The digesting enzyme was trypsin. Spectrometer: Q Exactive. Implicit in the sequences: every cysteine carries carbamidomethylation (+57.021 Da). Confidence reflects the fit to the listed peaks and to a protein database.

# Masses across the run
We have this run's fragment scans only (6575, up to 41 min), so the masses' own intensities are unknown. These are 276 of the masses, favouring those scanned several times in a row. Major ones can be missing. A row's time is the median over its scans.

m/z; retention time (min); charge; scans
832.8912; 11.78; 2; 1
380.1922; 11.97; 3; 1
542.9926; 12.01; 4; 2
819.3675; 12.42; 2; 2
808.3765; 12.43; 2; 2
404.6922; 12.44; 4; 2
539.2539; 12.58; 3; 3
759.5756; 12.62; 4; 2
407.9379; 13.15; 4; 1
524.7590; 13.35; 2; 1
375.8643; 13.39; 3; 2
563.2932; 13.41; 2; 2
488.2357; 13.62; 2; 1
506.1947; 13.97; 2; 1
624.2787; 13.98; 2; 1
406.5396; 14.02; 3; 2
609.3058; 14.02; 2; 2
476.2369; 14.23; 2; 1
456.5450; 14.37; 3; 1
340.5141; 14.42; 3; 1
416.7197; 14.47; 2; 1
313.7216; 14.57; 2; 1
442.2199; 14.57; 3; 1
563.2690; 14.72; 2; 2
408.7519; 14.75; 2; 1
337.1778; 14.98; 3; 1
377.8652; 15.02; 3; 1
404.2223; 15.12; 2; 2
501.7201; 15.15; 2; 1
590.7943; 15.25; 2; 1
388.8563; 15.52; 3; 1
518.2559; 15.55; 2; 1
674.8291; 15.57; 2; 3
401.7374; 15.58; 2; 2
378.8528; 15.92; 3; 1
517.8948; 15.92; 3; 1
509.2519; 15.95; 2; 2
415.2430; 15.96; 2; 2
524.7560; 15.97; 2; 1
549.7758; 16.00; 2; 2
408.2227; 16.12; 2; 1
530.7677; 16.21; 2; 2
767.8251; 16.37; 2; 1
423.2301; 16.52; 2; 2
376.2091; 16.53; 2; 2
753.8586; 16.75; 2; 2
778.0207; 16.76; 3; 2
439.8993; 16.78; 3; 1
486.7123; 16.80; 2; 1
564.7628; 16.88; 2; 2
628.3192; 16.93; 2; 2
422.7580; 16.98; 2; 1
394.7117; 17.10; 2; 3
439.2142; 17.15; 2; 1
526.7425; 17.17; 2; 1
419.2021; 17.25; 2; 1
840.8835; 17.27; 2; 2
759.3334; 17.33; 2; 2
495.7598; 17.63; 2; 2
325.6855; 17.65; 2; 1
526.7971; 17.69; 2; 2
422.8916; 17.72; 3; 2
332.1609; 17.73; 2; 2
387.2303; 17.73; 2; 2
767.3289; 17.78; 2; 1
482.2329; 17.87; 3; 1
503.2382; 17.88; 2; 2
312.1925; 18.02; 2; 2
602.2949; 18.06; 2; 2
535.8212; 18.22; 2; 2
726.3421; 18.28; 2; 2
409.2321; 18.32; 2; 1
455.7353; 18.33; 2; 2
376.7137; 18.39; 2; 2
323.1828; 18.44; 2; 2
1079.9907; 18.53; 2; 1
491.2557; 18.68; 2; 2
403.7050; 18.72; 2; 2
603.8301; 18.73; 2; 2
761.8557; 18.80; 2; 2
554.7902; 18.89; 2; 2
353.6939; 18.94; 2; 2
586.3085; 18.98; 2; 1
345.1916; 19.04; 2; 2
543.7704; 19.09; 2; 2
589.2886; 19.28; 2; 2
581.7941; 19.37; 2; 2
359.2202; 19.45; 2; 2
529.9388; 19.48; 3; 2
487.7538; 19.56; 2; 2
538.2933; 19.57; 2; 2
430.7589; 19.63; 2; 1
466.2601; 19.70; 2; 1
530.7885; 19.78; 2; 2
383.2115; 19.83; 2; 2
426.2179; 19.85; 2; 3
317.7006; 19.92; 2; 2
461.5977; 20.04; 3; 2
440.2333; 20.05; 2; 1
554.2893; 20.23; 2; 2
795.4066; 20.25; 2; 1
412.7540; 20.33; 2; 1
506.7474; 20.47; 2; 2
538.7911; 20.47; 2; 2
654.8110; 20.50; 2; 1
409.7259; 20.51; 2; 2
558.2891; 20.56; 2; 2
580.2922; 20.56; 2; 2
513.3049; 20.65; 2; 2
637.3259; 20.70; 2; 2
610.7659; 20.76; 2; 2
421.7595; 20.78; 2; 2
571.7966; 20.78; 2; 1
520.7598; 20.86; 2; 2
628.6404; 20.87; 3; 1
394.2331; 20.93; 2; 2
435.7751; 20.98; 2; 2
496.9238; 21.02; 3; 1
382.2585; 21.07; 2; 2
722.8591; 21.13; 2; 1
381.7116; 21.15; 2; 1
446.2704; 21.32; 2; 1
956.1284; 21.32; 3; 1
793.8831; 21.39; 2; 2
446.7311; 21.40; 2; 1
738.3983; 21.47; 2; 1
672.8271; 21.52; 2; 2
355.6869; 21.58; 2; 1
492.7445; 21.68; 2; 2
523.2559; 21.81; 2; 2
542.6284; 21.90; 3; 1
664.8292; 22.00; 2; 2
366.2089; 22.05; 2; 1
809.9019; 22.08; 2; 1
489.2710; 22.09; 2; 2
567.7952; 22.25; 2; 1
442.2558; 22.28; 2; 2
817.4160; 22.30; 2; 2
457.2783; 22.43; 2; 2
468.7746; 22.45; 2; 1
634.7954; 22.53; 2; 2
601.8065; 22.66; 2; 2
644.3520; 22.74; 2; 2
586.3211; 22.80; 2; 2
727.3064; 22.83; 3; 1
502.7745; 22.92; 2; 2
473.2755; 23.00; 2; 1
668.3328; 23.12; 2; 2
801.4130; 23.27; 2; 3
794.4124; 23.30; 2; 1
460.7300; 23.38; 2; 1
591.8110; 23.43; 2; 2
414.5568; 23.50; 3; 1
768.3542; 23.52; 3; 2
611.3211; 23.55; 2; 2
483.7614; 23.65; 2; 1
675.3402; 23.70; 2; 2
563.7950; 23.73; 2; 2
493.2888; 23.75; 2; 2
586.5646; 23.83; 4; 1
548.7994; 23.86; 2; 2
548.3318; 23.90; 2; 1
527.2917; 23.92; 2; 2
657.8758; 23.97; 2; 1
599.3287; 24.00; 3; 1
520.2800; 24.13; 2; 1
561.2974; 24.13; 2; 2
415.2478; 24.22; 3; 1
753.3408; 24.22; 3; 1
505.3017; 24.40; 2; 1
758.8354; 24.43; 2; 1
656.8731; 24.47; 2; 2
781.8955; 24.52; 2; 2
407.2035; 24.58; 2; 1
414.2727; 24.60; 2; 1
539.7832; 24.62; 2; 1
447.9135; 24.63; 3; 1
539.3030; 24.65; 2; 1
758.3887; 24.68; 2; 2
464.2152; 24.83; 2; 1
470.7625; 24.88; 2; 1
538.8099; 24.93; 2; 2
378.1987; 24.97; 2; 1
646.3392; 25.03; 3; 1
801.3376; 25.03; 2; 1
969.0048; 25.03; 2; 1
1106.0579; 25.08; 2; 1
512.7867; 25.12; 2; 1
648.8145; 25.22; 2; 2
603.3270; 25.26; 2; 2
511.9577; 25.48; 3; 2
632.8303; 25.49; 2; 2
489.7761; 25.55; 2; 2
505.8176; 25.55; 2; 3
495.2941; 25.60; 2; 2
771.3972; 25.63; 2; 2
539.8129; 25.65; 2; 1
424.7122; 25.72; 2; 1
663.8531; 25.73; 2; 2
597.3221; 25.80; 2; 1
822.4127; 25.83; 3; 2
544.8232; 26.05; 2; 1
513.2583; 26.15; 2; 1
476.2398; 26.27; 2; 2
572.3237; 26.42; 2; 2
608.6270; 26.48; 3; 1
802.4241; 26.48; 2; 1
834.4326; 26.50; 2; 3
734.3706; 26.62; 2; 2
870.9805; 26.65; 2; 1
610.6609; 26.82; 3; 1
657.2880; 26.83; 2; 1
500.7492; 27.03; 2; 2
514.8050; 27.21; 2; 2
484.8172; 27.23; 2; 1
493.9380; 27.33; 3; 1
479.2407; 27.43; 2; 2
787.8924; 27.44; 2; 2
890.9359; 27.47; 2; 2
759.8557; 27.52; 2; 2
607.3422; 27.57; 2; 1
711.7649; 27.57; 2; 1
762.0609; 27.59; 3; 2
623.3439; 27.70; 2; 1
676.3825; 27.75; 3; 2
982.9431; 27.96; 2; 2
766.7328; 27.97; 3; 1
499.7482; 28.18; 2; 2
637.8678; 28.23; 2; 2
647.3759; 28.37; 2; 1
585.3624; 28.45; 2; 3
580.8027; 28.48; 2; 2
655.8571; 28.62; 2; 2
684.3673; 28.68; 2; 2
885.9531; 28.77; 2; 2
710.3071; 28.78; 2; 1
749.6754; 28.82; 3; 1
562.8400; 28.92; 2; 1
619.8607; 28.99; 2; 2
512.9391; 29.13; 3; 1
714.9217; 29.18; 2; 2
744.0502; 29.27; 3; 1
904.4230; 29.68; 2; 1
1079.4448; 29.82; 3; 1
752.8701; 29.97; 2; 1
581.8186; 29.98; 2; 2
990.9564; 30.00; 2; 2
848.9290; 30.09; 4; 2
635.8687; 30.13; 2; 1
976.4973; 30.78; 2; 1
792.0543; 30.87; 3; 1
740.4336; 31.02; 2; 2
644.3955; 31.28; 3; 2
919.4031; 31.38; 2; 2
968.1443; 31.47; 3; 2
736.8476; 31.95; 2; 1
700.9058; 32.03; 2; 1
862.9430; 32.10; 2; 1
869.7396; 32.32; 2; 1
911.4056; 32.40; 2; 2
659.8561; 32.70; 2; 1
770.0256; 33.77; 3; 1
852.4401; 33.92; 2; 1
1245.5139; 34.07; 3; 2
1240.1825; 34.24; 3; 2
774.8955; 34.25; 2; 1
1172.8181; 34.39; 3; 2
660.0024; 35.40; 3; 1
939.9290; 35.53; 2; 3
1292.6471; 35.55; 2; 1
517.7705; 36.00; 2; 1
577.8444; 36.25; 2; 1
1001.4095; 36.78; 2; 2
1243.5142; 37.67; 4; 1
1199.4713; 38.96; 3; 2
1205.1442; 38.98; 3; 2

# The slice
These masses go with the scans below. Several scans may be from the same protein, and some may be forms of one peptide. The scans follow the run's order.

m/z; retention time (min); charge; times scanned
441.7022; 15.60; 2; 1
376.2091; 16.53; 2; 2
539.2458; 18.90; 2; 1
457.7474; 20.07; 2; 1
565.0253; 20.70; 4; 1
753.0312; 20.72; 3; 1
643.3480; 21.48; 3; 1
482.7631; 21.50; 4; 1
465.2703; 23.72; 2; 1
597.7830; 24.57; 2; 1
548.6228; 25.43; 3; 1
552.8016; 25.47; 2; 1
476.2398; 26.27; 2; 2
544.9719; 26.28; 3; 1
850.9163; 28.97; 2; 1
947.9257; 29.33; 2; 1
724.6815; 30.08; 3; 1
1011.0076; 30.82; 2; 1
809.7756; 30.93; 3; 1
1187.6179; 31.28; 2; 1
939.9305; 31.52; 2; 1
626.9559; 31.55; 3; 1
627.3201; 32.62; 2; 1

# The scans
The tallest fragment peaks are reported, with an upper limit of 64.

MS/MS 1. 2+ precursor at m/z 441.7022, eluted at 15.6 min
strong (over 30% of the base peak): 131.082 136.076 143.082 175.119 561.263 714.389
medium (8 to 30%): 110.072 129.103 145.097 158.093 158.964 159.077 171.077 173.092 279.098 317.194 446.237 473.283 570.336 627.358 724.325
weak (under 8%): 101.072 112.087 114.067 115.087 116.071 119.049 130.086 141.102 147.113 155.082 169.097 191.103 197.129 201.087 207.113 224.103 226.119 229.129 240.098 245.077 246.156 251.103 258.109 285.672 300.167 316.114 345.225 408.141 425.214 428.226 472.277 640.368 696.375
Fragment assignments:
  175.119 y1
  246.156 y2
  317.194 y3
  446.237 y4
  561.263 y5
  724.325 y6
  159.077 b2
  158.093 y1-NH3
  229.129 y2-NH3
  300.167 y3-NH3
  428.226 y4-H2O
  131.082 a2
  115.087 int(AA-CO)
  143.082 int(AA)
  173.092 int(EA-CO)
  201.087 int(EA)
  245.077 int(DE)
  251.103 int(YD-CO)
  279.098 int(YD)
  316.114 int(DEA)
  408.141 int(YDE)
  112.087 imm(R-NH3)
  136.076 imm(Y)
ID: SAYDEAAR, high

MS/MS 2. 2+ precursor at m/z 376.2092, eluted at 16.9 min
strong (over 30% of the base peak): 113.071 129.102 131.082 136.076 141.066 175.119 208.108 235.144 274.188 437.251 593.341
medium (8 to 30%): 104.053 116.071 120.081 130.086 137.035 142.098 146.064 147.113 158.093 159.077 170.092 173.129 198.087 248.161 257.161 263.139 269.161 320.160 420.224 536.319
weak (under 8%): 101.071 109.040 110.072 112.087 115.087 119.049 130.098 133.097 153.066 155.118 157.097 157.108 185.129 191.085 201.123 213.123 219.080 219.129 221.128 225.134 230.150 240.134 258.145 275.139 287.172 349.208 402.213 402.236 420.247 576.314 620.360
Fragment assignments:
  175.119 y1
  274.188 y2
  437.251 y3
  536.319 y4
  593.341 y5
  159.077 b2
  157.108 y1-H2O
  158.093 y1-NH3
  257.161 y2-NH3
  420.224 y3-NH3
  576.314 y5-NH3
  141.066 b2-H2O
  198.087 b3-H2O
  131.082 a2
  129.102 int(GV-CO)
  157.097 int(GV)
  235.144 int(VY-CO)
  240.134 int(TGV-H2O)
  258.145 int(TGV)
  263.139 int(VY)
  320.160 int(GVY)
  112.087 imm(R-NH3)
  136.076 imm(Y)
ID: GTGVYVR, high

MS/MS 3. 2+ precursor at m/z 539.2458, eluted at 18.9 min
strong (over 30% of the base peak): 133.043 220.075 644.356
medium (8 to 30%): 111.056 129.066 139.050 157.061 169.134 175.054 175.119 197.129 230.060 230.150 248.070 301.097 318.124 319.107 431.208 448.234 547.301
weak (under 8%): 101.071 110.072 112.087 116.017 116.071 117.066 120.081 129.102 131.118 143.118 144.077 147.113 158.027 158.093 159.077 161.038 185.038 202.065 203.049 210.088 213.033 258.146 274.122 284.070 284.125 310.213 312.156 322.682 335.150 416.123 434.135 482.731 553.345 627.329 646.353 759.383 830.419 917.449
Fragment assignments:
  175.119 y1
  335.150 y2
  448.234 y3
  547.301 y4
  644.356 y5
  322.682 y5 2+
  759.383 y6
  830.419 y7
  917.449 y8
  248.070 b2
  319.107 b3
  434.135 b4
  158.093 y1-NH3
  318.124 y2-NH3
  431.208 y3-NH3
  627.329 y5-NH3
  230.060 b2-H2O
  301.097 b3-H2O
  416.123 b4-H2O
  133.043 a1
  220.075 a2
  159.077 int(SA)
  169.134 int(PV-CO)
  197.129 int(PV)
  274.122 int(LC)
  284.125 int(ADP)
  310.213 int(PVL)
  312.156 int(DPV)
  112.087 imm(R-NH3)
ID: CSADPVLCR, high

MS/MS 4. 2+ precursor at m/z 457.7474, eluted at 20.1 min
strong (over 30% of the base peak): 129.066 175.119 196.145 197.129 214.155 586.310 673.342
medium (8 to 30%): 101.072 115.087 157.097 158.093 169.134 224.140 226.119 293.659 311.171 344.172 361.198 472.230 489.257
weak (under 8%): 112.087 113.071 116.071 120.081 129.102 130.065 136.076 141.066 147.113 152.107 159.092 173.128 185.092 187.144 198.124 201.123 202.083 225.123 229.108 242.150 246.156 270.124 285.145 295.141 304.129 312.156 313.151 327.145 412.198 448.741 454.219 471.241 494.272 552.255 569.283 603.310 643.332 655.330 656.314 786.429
Fragment assignments:
  175.119 y1
  361.198 y2
  489.257 y3
  586.310 y4
  293.659 y4 2+
  673.342 y5
  786.429 y6
  242.150 b2
  158.093 y1-NH3
  344.172 y2-NH3
  472.230 y3-NH3
  569.283 y4-NH3
  285.145 y4-NH3 2+
  655.330 y5-H2O
  656.314 y5-NH3
  224.140 b2-H2O
  225.123 b2-NH3
  311.171 b3-H2O
  312.156 b3-NH3
  101.072 a1
  214.155 a2
  448.741 p-H2O 2+
  157.097 int(SP-CO)
  173.128 int(IS-CO)
  185.092 int(SP)
  198.124 int(PQ-CO)
  201.123 int(IS)
  226.119 int(PQ)
  295.141 int(SPQ-H2O)
  313.151 int(SPQ)
  412.198 int(PQW)
  112.087 imm(R-NH3)
  159.092 imm(W)
ID: QISPQWR, high

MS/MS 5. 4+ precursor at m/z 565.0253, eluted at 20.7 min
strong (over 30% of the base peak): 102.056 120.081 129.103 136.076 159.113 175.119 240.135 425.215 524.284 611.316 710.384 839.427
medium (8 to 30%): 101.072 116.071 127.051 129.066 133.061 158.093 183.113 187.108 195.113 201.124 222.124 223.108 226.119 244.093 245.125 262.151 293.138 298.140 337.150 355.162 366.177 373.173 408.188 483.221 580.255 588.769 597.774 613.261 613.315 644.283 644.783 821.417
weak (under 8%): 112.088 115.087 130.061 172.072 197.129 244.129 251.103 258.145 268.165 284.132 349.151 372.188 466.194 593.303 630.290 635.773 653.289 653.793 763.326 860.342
Fragment assignments:
  175.119 y1
  262.151 y2
  425.215 y3
  524.284 y4
  611.316 y5
  710.384 y6
  839.427 y7
  258.145 b2
  373.173 b3
  763.326 b6
  355.162 b9 3+
  653.289 b11 2+
  158.093 y1-NH3
  245.125 y2-NH3
  408.188 y3-NH3
  593.303 y5-H2O
  821.417 y7-H2O
  240.135 b2-H2O
  483.221 b4-H2O
  630.290 b5-H2O
  860.342 b7-H2O
  580.255 b10-H2O 2+
  644.283 b11-H2O 2+
  644.783 b11-NH3 2+
  102.056 a1
  159.113 int(VS-CO)
  172.072 int(GN)
  187.108 int(VS)
  223.108 int(YS-CO)
  244.093 int(DQ)
  244.129 int(KD)
  251.103 int(YS)
  372.188 int(KDQ)
  101.072 imm(Q)
  112.088 imm(R-NH3)
  120.081 imm(F)
  136.076 imm(Y)
  653.793 b11 2+ isotope
ID: EKDQFDDKGNQIEVSVYSR, high

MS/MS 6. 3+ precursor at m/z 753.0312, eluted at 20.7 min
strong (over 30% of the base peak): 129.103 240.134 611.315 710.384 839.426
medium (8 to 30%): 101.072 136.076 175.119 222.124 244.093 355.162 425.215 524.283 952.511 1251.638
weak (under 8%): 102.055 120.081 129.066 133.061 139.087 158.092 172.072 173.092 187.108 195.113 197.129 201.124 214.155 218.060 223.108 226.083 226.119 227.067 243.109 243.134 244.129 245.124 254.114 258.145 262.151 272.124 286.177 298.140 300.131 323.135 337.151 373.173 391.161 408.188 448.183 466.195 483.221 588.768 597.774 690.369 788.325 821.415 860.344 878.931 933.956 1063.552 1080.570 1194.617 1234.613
Same neutral mass as scan 5, in a different charge state and at about the same time. Recurring here: that scan's b3, y1, y2, y3, y4, y5, y6 and y7.
Fragment assignments:
  175.119 y1
  262.151 y2
  425.215 y3
  524.283 y4
  611.315 y5
  710.384 y6
  839.426 y7
  952.511 y8
  1080.570 y9
  1194.617 y10
  1251.638 y11
  690.369 y12 2+
  878.931 y15 2+
  258.145 b2
  373.173 b3
  158.092 y1-NH3
  245.124 y2-NH3
  408.188 y3-NH3
  821.415 y7-H2O
  1063.552 y9-NH3
  1234.613 y11-NH3
  933.956 y16-H2O 2+
  240.134 b2-H2O
  355.162 b3-H2O
  483.221 b4-H2O
  860.344 b7-H2O
  102.055 a1
  172.072 int(GN)
  187.108 int(VS)
  243.109 int(NQ)
  243.134 int(IE)
  244.093 int(DQ)
  244.129 int(KD)
  286.177 int(VSV)
  300.131 int(GNQ)
  391.161 int(DQF)
  101.072 imm(Q)
  120.081 imm(F)
  136.076 imm(Y)
ID: EKDQFDDKGNQIEVSVYSR, high

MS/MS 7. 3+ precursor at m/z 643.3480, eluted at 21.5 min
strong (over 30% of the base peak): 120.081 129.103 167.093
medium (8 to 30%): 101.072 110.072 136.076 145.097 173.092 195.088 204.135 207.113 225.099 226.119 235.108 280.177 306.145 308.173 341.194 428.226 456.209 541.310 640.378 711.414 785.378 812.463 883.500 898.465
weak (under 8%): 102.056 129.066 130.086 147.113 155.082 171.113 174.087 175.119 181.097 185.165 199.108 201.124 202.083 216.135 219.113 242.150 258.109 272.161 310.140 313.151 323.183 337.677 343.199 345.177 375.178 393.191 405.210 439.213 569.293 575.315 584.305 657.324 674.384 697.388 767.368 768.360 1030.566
Fragment assignments:
  147.113 y1
  204.135 y2
  341.194 y3
  428.226 y4
  541.310 y5
  640.378 y6
  711.414 y7
  812.463 y8
  883.500 y9
  1030.566 y10
  202.083 b2
  657.324 b6
  785.378 b7
  393.191 b7 2+
  898.465 b8
  129.103 y1-H2O
  130.086 y1-NH3
  323.183 y3-H2O
  313.151 b3-NH3
  767.368 b7-H2O
  768.360 b7-NH3
  174.087 a2
  145.097 int(AT-CO)
  155.082 int(AT-H2O)
  167.093 int(HG-CO)
  171.113 int(AV)
  173.092 int(AT)
  181.097 int(PT-H2O)
  195.088 int(HG)
  199.108 int(PT)
  201.124 int(IS)
  216.135 int(SK)
  219.113 int(FA)
  225.099 int(SH)
  242.150 int(QL)
  258.109 int(EQ)
  272.161 int(TAV)
  343.199 int(ATAV)
  456.209 int(PTEQ)
  569.293 int(PTEQL)
  101.072 imm(Q)
  102.056 imm(E)
  110.072 imm(H)
  120.081 imm(F)
ID: NSKPTEQLFATAVISHGK, high

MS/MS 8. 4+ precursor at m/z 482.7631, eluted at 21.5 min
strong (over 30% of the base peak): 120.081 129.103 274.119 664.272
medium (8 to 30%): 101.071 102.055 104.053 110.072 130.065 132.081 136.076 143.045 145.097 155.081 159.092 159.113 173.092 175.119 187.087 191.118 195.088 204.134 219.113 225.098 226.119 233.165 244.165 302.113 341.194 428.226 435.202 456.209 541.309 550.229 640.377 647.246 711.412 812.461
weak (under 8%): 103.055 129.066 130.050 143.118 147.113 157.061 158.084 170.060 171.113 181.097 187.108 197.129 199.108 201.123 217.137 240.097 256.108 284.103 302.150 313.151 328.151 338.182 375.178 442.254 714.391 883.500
Same neutral mass as scan 7, in a different charge state and at about the same time. Shared peaks include scan 7's y2, y3, y4, y5, y6, y7, y8 and y9.
Fragment assignments:
  147.113 y1
  204.134 y2
  341.194 y3
  428.226 y4
  541.309 y5
  640.377 y6
  711.412 y7
  812.461 y8
  883.500 y9
  442.254 y9 2+
  129.103 y1-H2O
  187.108 y2-NH3
  313.151 b3-NH3
  328.151 int(PTE)
  338.182 int(ISH)
  456.209 int(PTEQ)
  101.071 imm(Q)
  102.055 imm(E)
  110.072 imm(H)
  120.081 imm(F)
ID: NSKPTEQLFATAVISHGK, high

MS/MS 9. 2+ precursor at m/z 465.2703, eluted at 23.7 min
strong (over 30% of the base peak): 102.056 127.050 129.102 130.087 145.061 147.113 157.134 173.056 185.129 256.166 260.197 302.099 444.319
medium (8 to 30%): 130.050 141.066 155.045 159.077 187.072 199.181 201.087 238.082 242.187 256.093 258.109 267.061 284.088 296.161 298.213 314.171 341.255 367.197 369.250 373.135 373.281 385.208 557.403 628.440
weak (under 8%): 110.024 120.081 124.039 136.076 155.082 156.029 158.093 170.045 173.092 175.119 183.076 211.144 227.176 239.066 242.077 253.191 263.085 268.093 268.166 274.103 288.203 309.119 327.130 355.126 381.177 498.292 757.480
Fragment assignments:
  147.113 y1
  260.197 y2
  373.281 y3
  444.319 y4
  557.403 y5
  628.440 y6
  757.480 y7
  173.056 b2
  302.099 b3
  373.135 b4
  129.102 y1-H2O
  130.087 y1-NH3
  242.187 y2-H2O
  155.045 b2-H2O
  284.088 b3-H2O
  355.126 b4-H2O
  145.061 a2
  274.103 a3
  157.134 int(AI-CO)
  159.077 int(GE-CO)
  173.092 int(EA-CO)
  183.076 int(EA-H2O)
  185.129 int(AI)
  187.072 int(GE)
  199.181 int(II-CO)
  201.087 int(EA)
  227.176 int(II)
  256.166 int(AIA)
  258.109 int(GEA)
  296.161 int(EAI-H2O)
  298.213 int(IAI)
  314.171 int(EAI)
  369.250 int(AIAI)
  385.208 int(EAIA)
  102.056 imm(E)
ID: DGEAIAIIK, high

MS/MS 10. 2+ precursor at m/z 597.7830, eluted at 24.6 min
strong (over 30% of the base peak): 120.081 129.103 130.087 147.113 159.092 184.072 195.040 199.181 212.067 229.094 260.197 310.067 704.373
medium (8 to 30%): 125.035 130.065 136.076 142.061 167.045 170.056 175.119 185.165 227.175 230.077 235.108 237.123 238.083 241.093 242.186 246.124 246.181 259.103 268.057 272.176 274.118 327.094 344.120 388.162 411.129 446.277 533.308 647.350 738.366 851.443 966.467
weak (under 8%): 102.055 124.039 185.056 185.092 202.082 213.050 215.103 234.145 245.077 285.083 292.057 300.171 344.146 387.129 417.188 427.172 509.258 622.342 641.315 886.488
Fragment assignments:
  147.113 y1
  260.197 y2
  446.277 y3
  533.308 y4
  647.350 y5
  704.373 y6
  851.443 y7
  966.467 y8
  229.094 b2
  344.120 b3
  129.103 y1-H2O
  130.087 y1-NH3
  242.186 y2-H2O
  212.067 b2-NH3
  327.094 b3-NH3
  184.072 int(NS-H2O)
  202.082 int(NS)
  230.077 int(ND)
  241.093 int(GNS-H2O)
  246.124 int(SW-CO)
  259.103 int(GNS)
  272.176 int(WL-CO)
  274.118 int(SW)
  300.171 int(WL)
  388.162 int(NSW)
  120.081 imm(F)
  159.092 imm(W)
ID: NNDFGNSWLK, high

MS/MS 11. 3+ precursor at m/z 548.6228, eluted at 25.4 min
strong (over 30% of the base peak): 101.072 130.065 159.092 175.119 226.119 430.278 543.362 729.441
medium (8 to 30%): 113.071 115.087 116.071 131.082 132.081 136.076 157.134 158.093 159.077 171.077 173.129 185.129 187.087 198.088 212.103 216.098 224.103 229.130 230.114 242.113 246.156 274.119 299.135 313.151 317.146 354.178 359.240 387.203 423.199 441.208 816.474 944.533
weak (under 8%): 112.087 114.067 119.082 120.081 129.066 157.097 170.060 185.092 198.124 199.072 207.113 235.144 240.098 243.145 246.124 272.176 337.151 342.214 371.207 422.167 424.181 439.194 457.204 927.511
Fragment assignments:
  175.119 y1
  246.156 y2
  359.240 y3
  430.278 y4
  543.362 y5
  729.441 y6
  816.474 y7
  944.533 y8
  159.077 b2
  158.093 y1-NH3
  229.130 y2-NH3
  342.214 y3-NH3
  927.511 y8-NH3
  242.113 b3-H2O
  457.204 b5-H2O
  131.082 a2
  157.097 int(SP-CO)
  157.134 int(LA-CO)
  185.092 int(SP)
  185.129 int(LA)
  198.088 int(QS-H2O)
  198.124 int(PQ-CO)
  212.103 int(TQ-H2O)
  216.098 int(QS)
  226.119 int(PQ)
  230.114 int(TQ)
  246.124 int(SW-CO)
  274.119 int(SW)
  299.135 int(STQ-H2O)
  313.151 int(QSP)
  317.146 int(STQ)
  354.178 int(PQQ)
  371.207 int(WLA)
  387.203 int(SWL)
  441.208 int(QSPQ)
  101.072 imm(Q)
  112.087 imm(R-NH3)
  159.092 imm(W)
ID: ASTQSPQQSWLAIAR, high

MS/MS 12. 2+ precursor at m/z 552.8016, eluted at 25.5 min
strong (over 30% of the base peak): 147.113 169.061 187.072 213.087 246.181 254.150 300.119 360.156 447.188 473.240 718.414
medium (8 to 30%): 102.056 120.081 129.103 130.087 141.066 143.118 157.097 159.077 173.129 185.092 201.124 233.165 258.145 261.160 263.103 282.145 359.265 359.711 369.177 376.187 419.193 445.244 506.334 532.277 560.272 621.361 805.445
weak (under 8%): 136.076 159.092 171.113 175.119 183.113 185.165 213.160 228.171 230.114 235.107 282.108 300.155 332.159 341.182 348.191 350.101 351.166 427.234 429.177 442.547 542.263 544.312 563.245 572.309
Fragment assignments:
  147.113 y1
  246.181 y2
  359.265 y3
  506.334 y4
  621.361 y5
  718.414 y6
  359.711 y6 2+
  805.445 y7
  187.072 b2
  300.155 b3
  129.103 y1-H2O
  130.087 y1-NH3
  228.171 y2-H2O
  169.061 b2-H2O
  282.145 b3-H2O
  369.177 b4-H2O
  102.056 a1
  159.077 a2
  258.145 int(GIS)
  282.108 int(SPD-H2O)
  300.119 int(SPD)
  360.156 int(PDF)
  376.187 int(DFI)
  447.188 int(SPDF)
  473.240 int(PDFI)
  572.309 int(PDFIV)
  120.081 imm(F)
ID: EGISPDFIVK, high

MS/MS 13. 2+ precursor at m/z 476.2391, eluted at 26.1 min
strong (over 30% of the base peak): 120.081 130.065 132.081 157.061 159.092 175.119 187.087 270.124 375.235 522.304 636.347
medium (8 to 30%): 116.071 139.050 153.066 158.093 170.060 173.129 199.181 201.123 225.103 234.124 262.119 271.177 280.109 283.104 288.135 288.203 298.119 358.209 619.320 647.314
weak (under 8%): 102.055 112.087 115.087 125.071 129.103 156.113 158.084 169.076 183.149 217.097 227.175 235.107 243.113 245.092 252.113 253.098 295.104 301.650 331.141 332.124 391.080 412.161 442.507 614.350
Fragment assignments:
  175.119 y1
  288.203 y2
  375.235 y3
  522.304 y4
  636.347 y5
  158.093 y1-NH3
  271.177 y2-NH3
  358.209 y3-NH3
  619.320 y5-NH3
  298.119 b2-H2O
  412.161 b3-H2O
  102.055 a1
  288.135 a2
  173.129 int(SL-CO)
  201.123 int(SL)
  217.097 int(FS-H2O)
  234.124 int(NF-CO)
  235.107 int(FS)
  262.119 int(NF)
  112.087 imm(R-NH3)
  120.081 imm(F)
  159.092 imm(W)
ID: EWNFSLR, high

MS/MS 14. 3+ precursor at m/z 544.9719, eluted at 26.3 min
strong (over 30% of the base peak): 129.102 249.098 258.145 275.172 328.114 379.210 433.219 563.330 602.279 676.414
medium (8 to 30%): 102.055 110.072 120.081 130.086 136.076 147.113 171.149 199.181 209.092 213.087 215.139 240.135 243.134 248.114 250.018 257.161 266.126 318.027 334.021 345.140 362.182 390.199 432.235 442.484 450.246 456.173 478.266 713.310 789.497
Fragment assignments:
  147.113 y1
  275.172 y2
  390.199 y3
  602.279 y5
  266.126 b2
  379.210 b3
  450.246 b4
  563.330 b5
  676.414 b6
  789.497 b7
  129.102 y1-H2O
  130.086 y1-NH3
  257.161 y2-H2O
  258.145 y2-NH3
  713.310 y6-H2O
  248.114 b2-H2O
  249.098 b2-NH3
  362.182 b3-NH3
  432.235 b4-H2O
  433.219 b4-NH3
  213.087 int(PD)
  215.139 int(LE-CO)
  243.134 int(LE)
  328.114 int(PDD)
  456.173 int(PDDQ)
  102.055 imm(E)
  110.072 imm(H)
ID: QHLALLLLEPDDQK, high

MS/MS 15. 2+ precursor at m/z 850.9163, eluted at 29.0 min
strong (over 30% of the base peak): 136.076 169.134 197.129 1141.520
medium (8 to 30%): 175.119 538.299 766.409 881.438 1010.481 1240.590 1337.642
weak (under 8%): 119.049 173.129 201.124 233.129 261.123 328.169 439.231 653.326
Fragment assignments:
  175.119 y1
  439.231 y3
  538.299 y4
  653.326 y5
  766.409 y6
  881.438 y7
  1010.481 y8
  1141.520 y9
  1240.590 y10
  1337.642 y11
  201.124 b2
  173.129 a2
  169.134 int(PV-CO)
  197.129 int(PV)
  233.129 int(YP-CO)
  261.123 int(YP)
  328.169 int(PVM)
  136.076 imm(Y)
ID: LSYPVMEDLDVYTR, high

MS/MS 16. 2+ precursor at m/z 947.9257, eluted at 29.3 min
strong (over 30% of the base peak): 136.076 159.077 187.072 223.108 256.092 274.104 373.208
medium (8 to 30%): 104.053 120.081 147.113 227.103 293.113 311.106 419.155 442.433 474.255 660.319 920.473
Fragment assignments:
  147.113 y1
  373.208 y3
  474.255 y4
  660.319 y6
  920.473 y8
  187.072 b2
  274.104 b3
  256.092 b3-H2O
  419.155 b4-H2O
  159.077 a2
  227.103 int(PE)
  293.113 int(YE)
  311.106 int(YM[+15.9949])
  104.053 imm(M)
  120.081 imm(F)
  136.076 imm(Y)
ID: DASYEYM[+15.9949]VFLDATPEK, fairly high

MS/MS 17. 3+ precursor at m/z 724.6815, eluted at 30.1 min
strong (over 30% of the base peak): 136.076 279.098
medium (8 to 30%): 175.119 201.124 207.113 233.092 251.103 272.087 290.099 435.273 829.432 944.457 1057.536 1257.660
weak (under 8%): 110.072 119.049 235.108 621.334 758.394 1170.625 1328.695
Fragment assignments:
  175.119 y1
  435.273 y3
  621.334 y5
  758.394 y6
  829.432 y7
  944.457 y8
  1057.536 y9
  1170.625 y10
  1257.660 y11
  1328.695 y12
  279.098 b2
  251.103 a2
  201.124 int(IS)
  207.113 int(YA-CO)
  235.108 int(YA)
  272.087 int(SSD-H2O)
  290.099 int(SSD)
  110.072 imm(H)
  136.076 imm(Y)
ID: YDISSDYASLLDAHADFLR, high

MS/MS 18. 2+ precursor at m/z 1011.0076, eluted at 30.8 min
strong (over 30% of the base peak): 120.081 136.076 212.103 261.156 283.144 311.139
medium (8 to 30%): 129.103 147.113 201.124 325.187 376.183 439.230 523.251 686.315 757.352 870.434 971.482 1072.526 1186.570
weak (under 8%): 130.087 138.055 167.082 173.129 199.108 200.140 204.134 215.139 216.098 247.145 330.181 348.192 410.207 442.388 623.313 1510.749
Fragment assignments:
  147.113 y1
  204.134 y2
  261.156 y3
  376.183 y4
  523.251 y5
  686.315 y6
  757.352 y7
  870.434 y8
  971.482 y9
  1072.526 y10
  1186.570 y11
  1510.749 y14
  311.139 b2
  410.207 b3
  129.103 y1-H2O
  130.087 y1-NH3
  283.144 a2
  173.129 int(VT-CO)
  199.108 int(TP)
  201.124 int(VT)
  212.103 int(PN)
  215.139 int(TI)
  216.098 int(NT)
  247.145 int(FV)
  325.187 int(PNI)
  330.181 int(FVT-H2O)
  348.192 int(FVT)
  439.230 int(PNIN)
  120.081 imm(F)
  136.076 imm(Y)
ID: YFVTPNINTTIAYFDGGK, high

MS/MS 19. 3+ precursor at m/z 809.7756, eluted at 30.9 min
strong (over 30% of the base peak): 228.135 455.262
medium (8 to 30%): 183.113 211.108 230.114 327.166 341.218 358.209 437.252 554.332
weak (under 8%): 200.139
Fragment assignments:
  358.209 y4
  455.262 y5
  228.135 b2
  341.218 b3
  554.332 b5
  211.108 b2-NH3
  200.139 a2
  230.114 int(TQ)
ID: INLVNTFSHYITGALTQVPPGGK, low

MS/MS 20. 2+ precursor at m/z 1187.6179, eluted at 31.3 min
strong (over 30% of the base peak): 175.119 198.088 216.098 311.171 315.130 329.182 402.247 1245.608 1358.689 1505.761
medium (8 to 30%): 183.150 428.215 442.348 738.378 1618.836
Fragment assignments:
  175.119 y1
  402.247 y3
  1245.608 y11
  1358.689 y12
  1505.761 y13
  1618.836 y14
  216.098 b2
  329.182 b3
  198.088 b2-H2O
  311.171 b3-H2O
  738.378 b7-H2O
  315.130 int(DQA)
  428.215 int(IDQA)
ID: NTIIDQAIFLPINSETSDINR, fairly high

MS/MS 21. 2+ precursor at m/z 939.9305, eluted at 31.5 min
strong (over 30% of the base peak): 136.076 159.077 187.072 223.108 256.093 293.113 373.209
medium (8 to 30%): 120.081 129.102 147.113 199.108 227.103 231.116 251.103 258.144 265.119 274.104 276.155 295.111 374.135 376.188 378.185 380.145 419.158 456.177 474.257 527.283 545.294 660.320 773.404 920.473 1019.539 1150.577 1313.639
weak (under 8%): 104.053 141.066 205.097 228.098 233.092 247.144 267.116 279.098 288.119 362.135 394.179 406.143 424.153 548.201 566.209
Relative to scan 16, the neutral mass is about 15.99 Da lighter. Recurring here: that scan's b2, b3, y1, y3, y4, y6 and y8.
Fragment assignments:
  147.113 y1
  276.155 y2
  373.209 y3
  474.257 y4
  545.294 y5
  660.320 y6
  773.404 y7
  920.473 y8
  1019.539 y9
  1150.577 y10
  1313.639 y11
  187.072 b2
  274.104 b3
  566.209 b5
  129.102 y1-H2O
  258.144 y2-H2O
  527.283 y5-H2O
  256.093 b3-H2O
  419.158 b4-H2O
  548.201 b5-H2O
  159.077 a2
  199.108 int(TP)
  223.108 int(SY-CO)
  227.103 int(PE)
  231.116 int(MV)
  233.092 int(SY-H2O)
  247.144 int(VF)
  251.103 int(SY)
  265.119 int(YE-CO)
  267.116 int(YM-CO)
  288.119 int(DAT)
  293.113 int(YE)
  295.111 int(YM)
  362.135 int(SYE-H2O)
  376.188 int(FLD)
  378.185 int(MVF)
  380.145 int(SYE)
  394.179 int(YMV)
  406.143 int(EYM-H2O)
  424.153 int(EYM)
  456.177 int(YEY)
  104.053 imm(M)
  120.081 imm(F)
  136.076 imm(Y)
ID: DASYEYMVFLDATPEK, high

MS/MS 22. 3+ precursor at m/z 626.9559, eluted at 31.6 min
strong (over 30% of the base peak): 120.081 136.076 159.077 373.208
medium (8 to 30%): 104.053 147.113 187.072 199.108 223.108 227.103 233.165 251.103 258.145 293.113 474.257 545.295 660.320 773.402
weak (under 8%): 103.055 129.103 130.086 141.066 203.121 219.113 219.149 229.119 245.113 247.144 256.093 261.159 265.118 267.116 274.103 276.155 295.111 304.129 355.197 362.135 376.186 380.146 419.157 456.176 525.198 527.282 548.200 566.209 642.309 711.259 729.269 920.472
Same neutral mass as scan 21, at another charge and at about the same time. Shared peaks include scan 21's y1, y2, y3, y4, y5, y6, y7 and y8.
Fragment assignments:
  147.113 y1
  276.155 y2
  373.208 y3
  474.257 y4
  545.295 y5
  660.320 y6
  773.402 y7
  920.472 y8
  187.072 b2
  274.103 b3
  566.209 b5
  729.269 b6
  129.103 y1-H2O
  130.086 y1-NH3
  258.145 y2-H2O
  355.197 y3-H2O
  229.119 y4-NH3 2+
  527.282 y5-H2O
  642.309 y6-H2O
  256.093 b3-H2O
  419.157 b4-H2O
  548.200 b5-H2O
  711.259 b6-H2O
  159.077 a2
  199.108 int(TP)
  219.149 int(VF-CO)
  223.108 int(SY-CO)
  227.103 int(PE)
  233.165 int(FL-CO)
  247.144 int(VF)
  251.103 int(SY)
  261.159 int(FL)
  265.118 int(YE-CO)
  267.116 int(YM-CO)
  293.113 int(YE)
  295.111 int(YM)
  362.135 int(SYE-H2O)
  376.186 int(FLD)
  380.146 int(SYE)
  456.176 int(YEY)
  104.053 imm(M)
  120.081 imm(F)
  136.076 imm(Y)
ID: DASYEYMVFLDATPEK, high

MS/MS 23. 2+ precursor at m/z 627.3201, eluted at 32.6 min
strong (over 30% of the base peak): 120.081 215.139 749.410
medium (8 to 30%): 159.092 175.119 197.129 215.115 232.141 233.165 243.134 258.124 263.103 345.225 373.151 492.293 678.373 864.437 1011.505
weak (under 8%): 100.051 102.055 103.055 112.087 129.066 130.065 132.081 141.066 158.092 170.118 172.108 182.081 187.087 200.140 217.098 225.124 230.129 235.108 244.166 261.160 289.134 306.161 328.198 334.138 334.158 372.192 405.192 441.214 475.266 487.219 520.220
Fragment assignments:
  175.119 y1
  232.141 y2
  345.225 y3
  492.293 y4
  678.373 y5
  749.410 y6
  864.437 y7
  1011.505 y8
  243.134 b2
  158.092 y1-NH3
  215.115 y2-NH3
  328.198 y3-NH3
  475.266 y4-NH3
  225.124 b2-H2O
  372.192 b3-H2O
  487.219 b4-H2O
  102.055 a1
  215.139 a2
  230.129 int(AW-CO)
  233.165 int(LF-CO)
  235.108 int(FD-CO)
  258.124 int(AW)
  261.160 int(LF)
  263.103 int(FD)
  306.161 int(WF-CO)
  334.138 int(FDA)
  334.158 int(WF)
  373.151 int(DAW)
  405.192 int(AWF)
  520.220 int(FDAW)
  112.087 imm(R-NH3)
  120.081 imm(F)
  159.092 imm(W)
ID: ELFDAWFIGR, high

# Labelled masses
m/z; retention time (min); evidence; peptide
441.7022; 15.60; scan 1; SAYDEAAR
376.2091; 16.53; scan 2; GTGVYVR
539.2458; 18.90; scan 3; CSADPVLCR
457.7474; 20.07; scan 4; QISPQWR
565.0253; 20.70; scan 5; EKDQFDDKGNQIEVSVYSR
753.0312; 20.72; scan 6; EKDQFDDKGNQIEVSVYSR
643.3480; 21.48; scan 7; NSKPTEQLFATAVISHGK
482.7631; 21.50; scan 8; NSKPTEQLFATAVISHGK
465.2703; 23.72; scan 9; DGEAIAIIK
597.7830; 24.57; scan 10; NNDFGNSWLK
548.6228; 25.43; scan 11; ASTQSPQQSWLAIAR
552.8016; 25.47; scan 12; EGISPDFIVK
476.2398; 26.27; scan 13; EWNFSLR
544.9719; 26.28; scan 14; QHLALLLLEPDDQK
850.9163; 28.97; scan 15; LSYPVMEDLDVYTR
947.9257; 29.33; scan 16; DASYEYM[+15.9949]VFLDATPEK
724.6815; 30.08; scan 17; YDISSDYASLLDAHADFLR
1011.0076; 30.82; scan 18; YFVTPNINTTIAYFDGGK
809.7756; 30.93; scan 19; INLVNTFSHYITGALTQVPPGGK (uncertain)
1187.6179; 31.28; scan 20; NTIIDQAIFLPINSETSDINR
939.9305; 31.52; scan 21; DASYEYMVFLDATPEK
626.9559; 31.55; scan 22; DASYEYMVFLDATPEK
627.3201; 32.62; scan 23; ELFDAWFIGR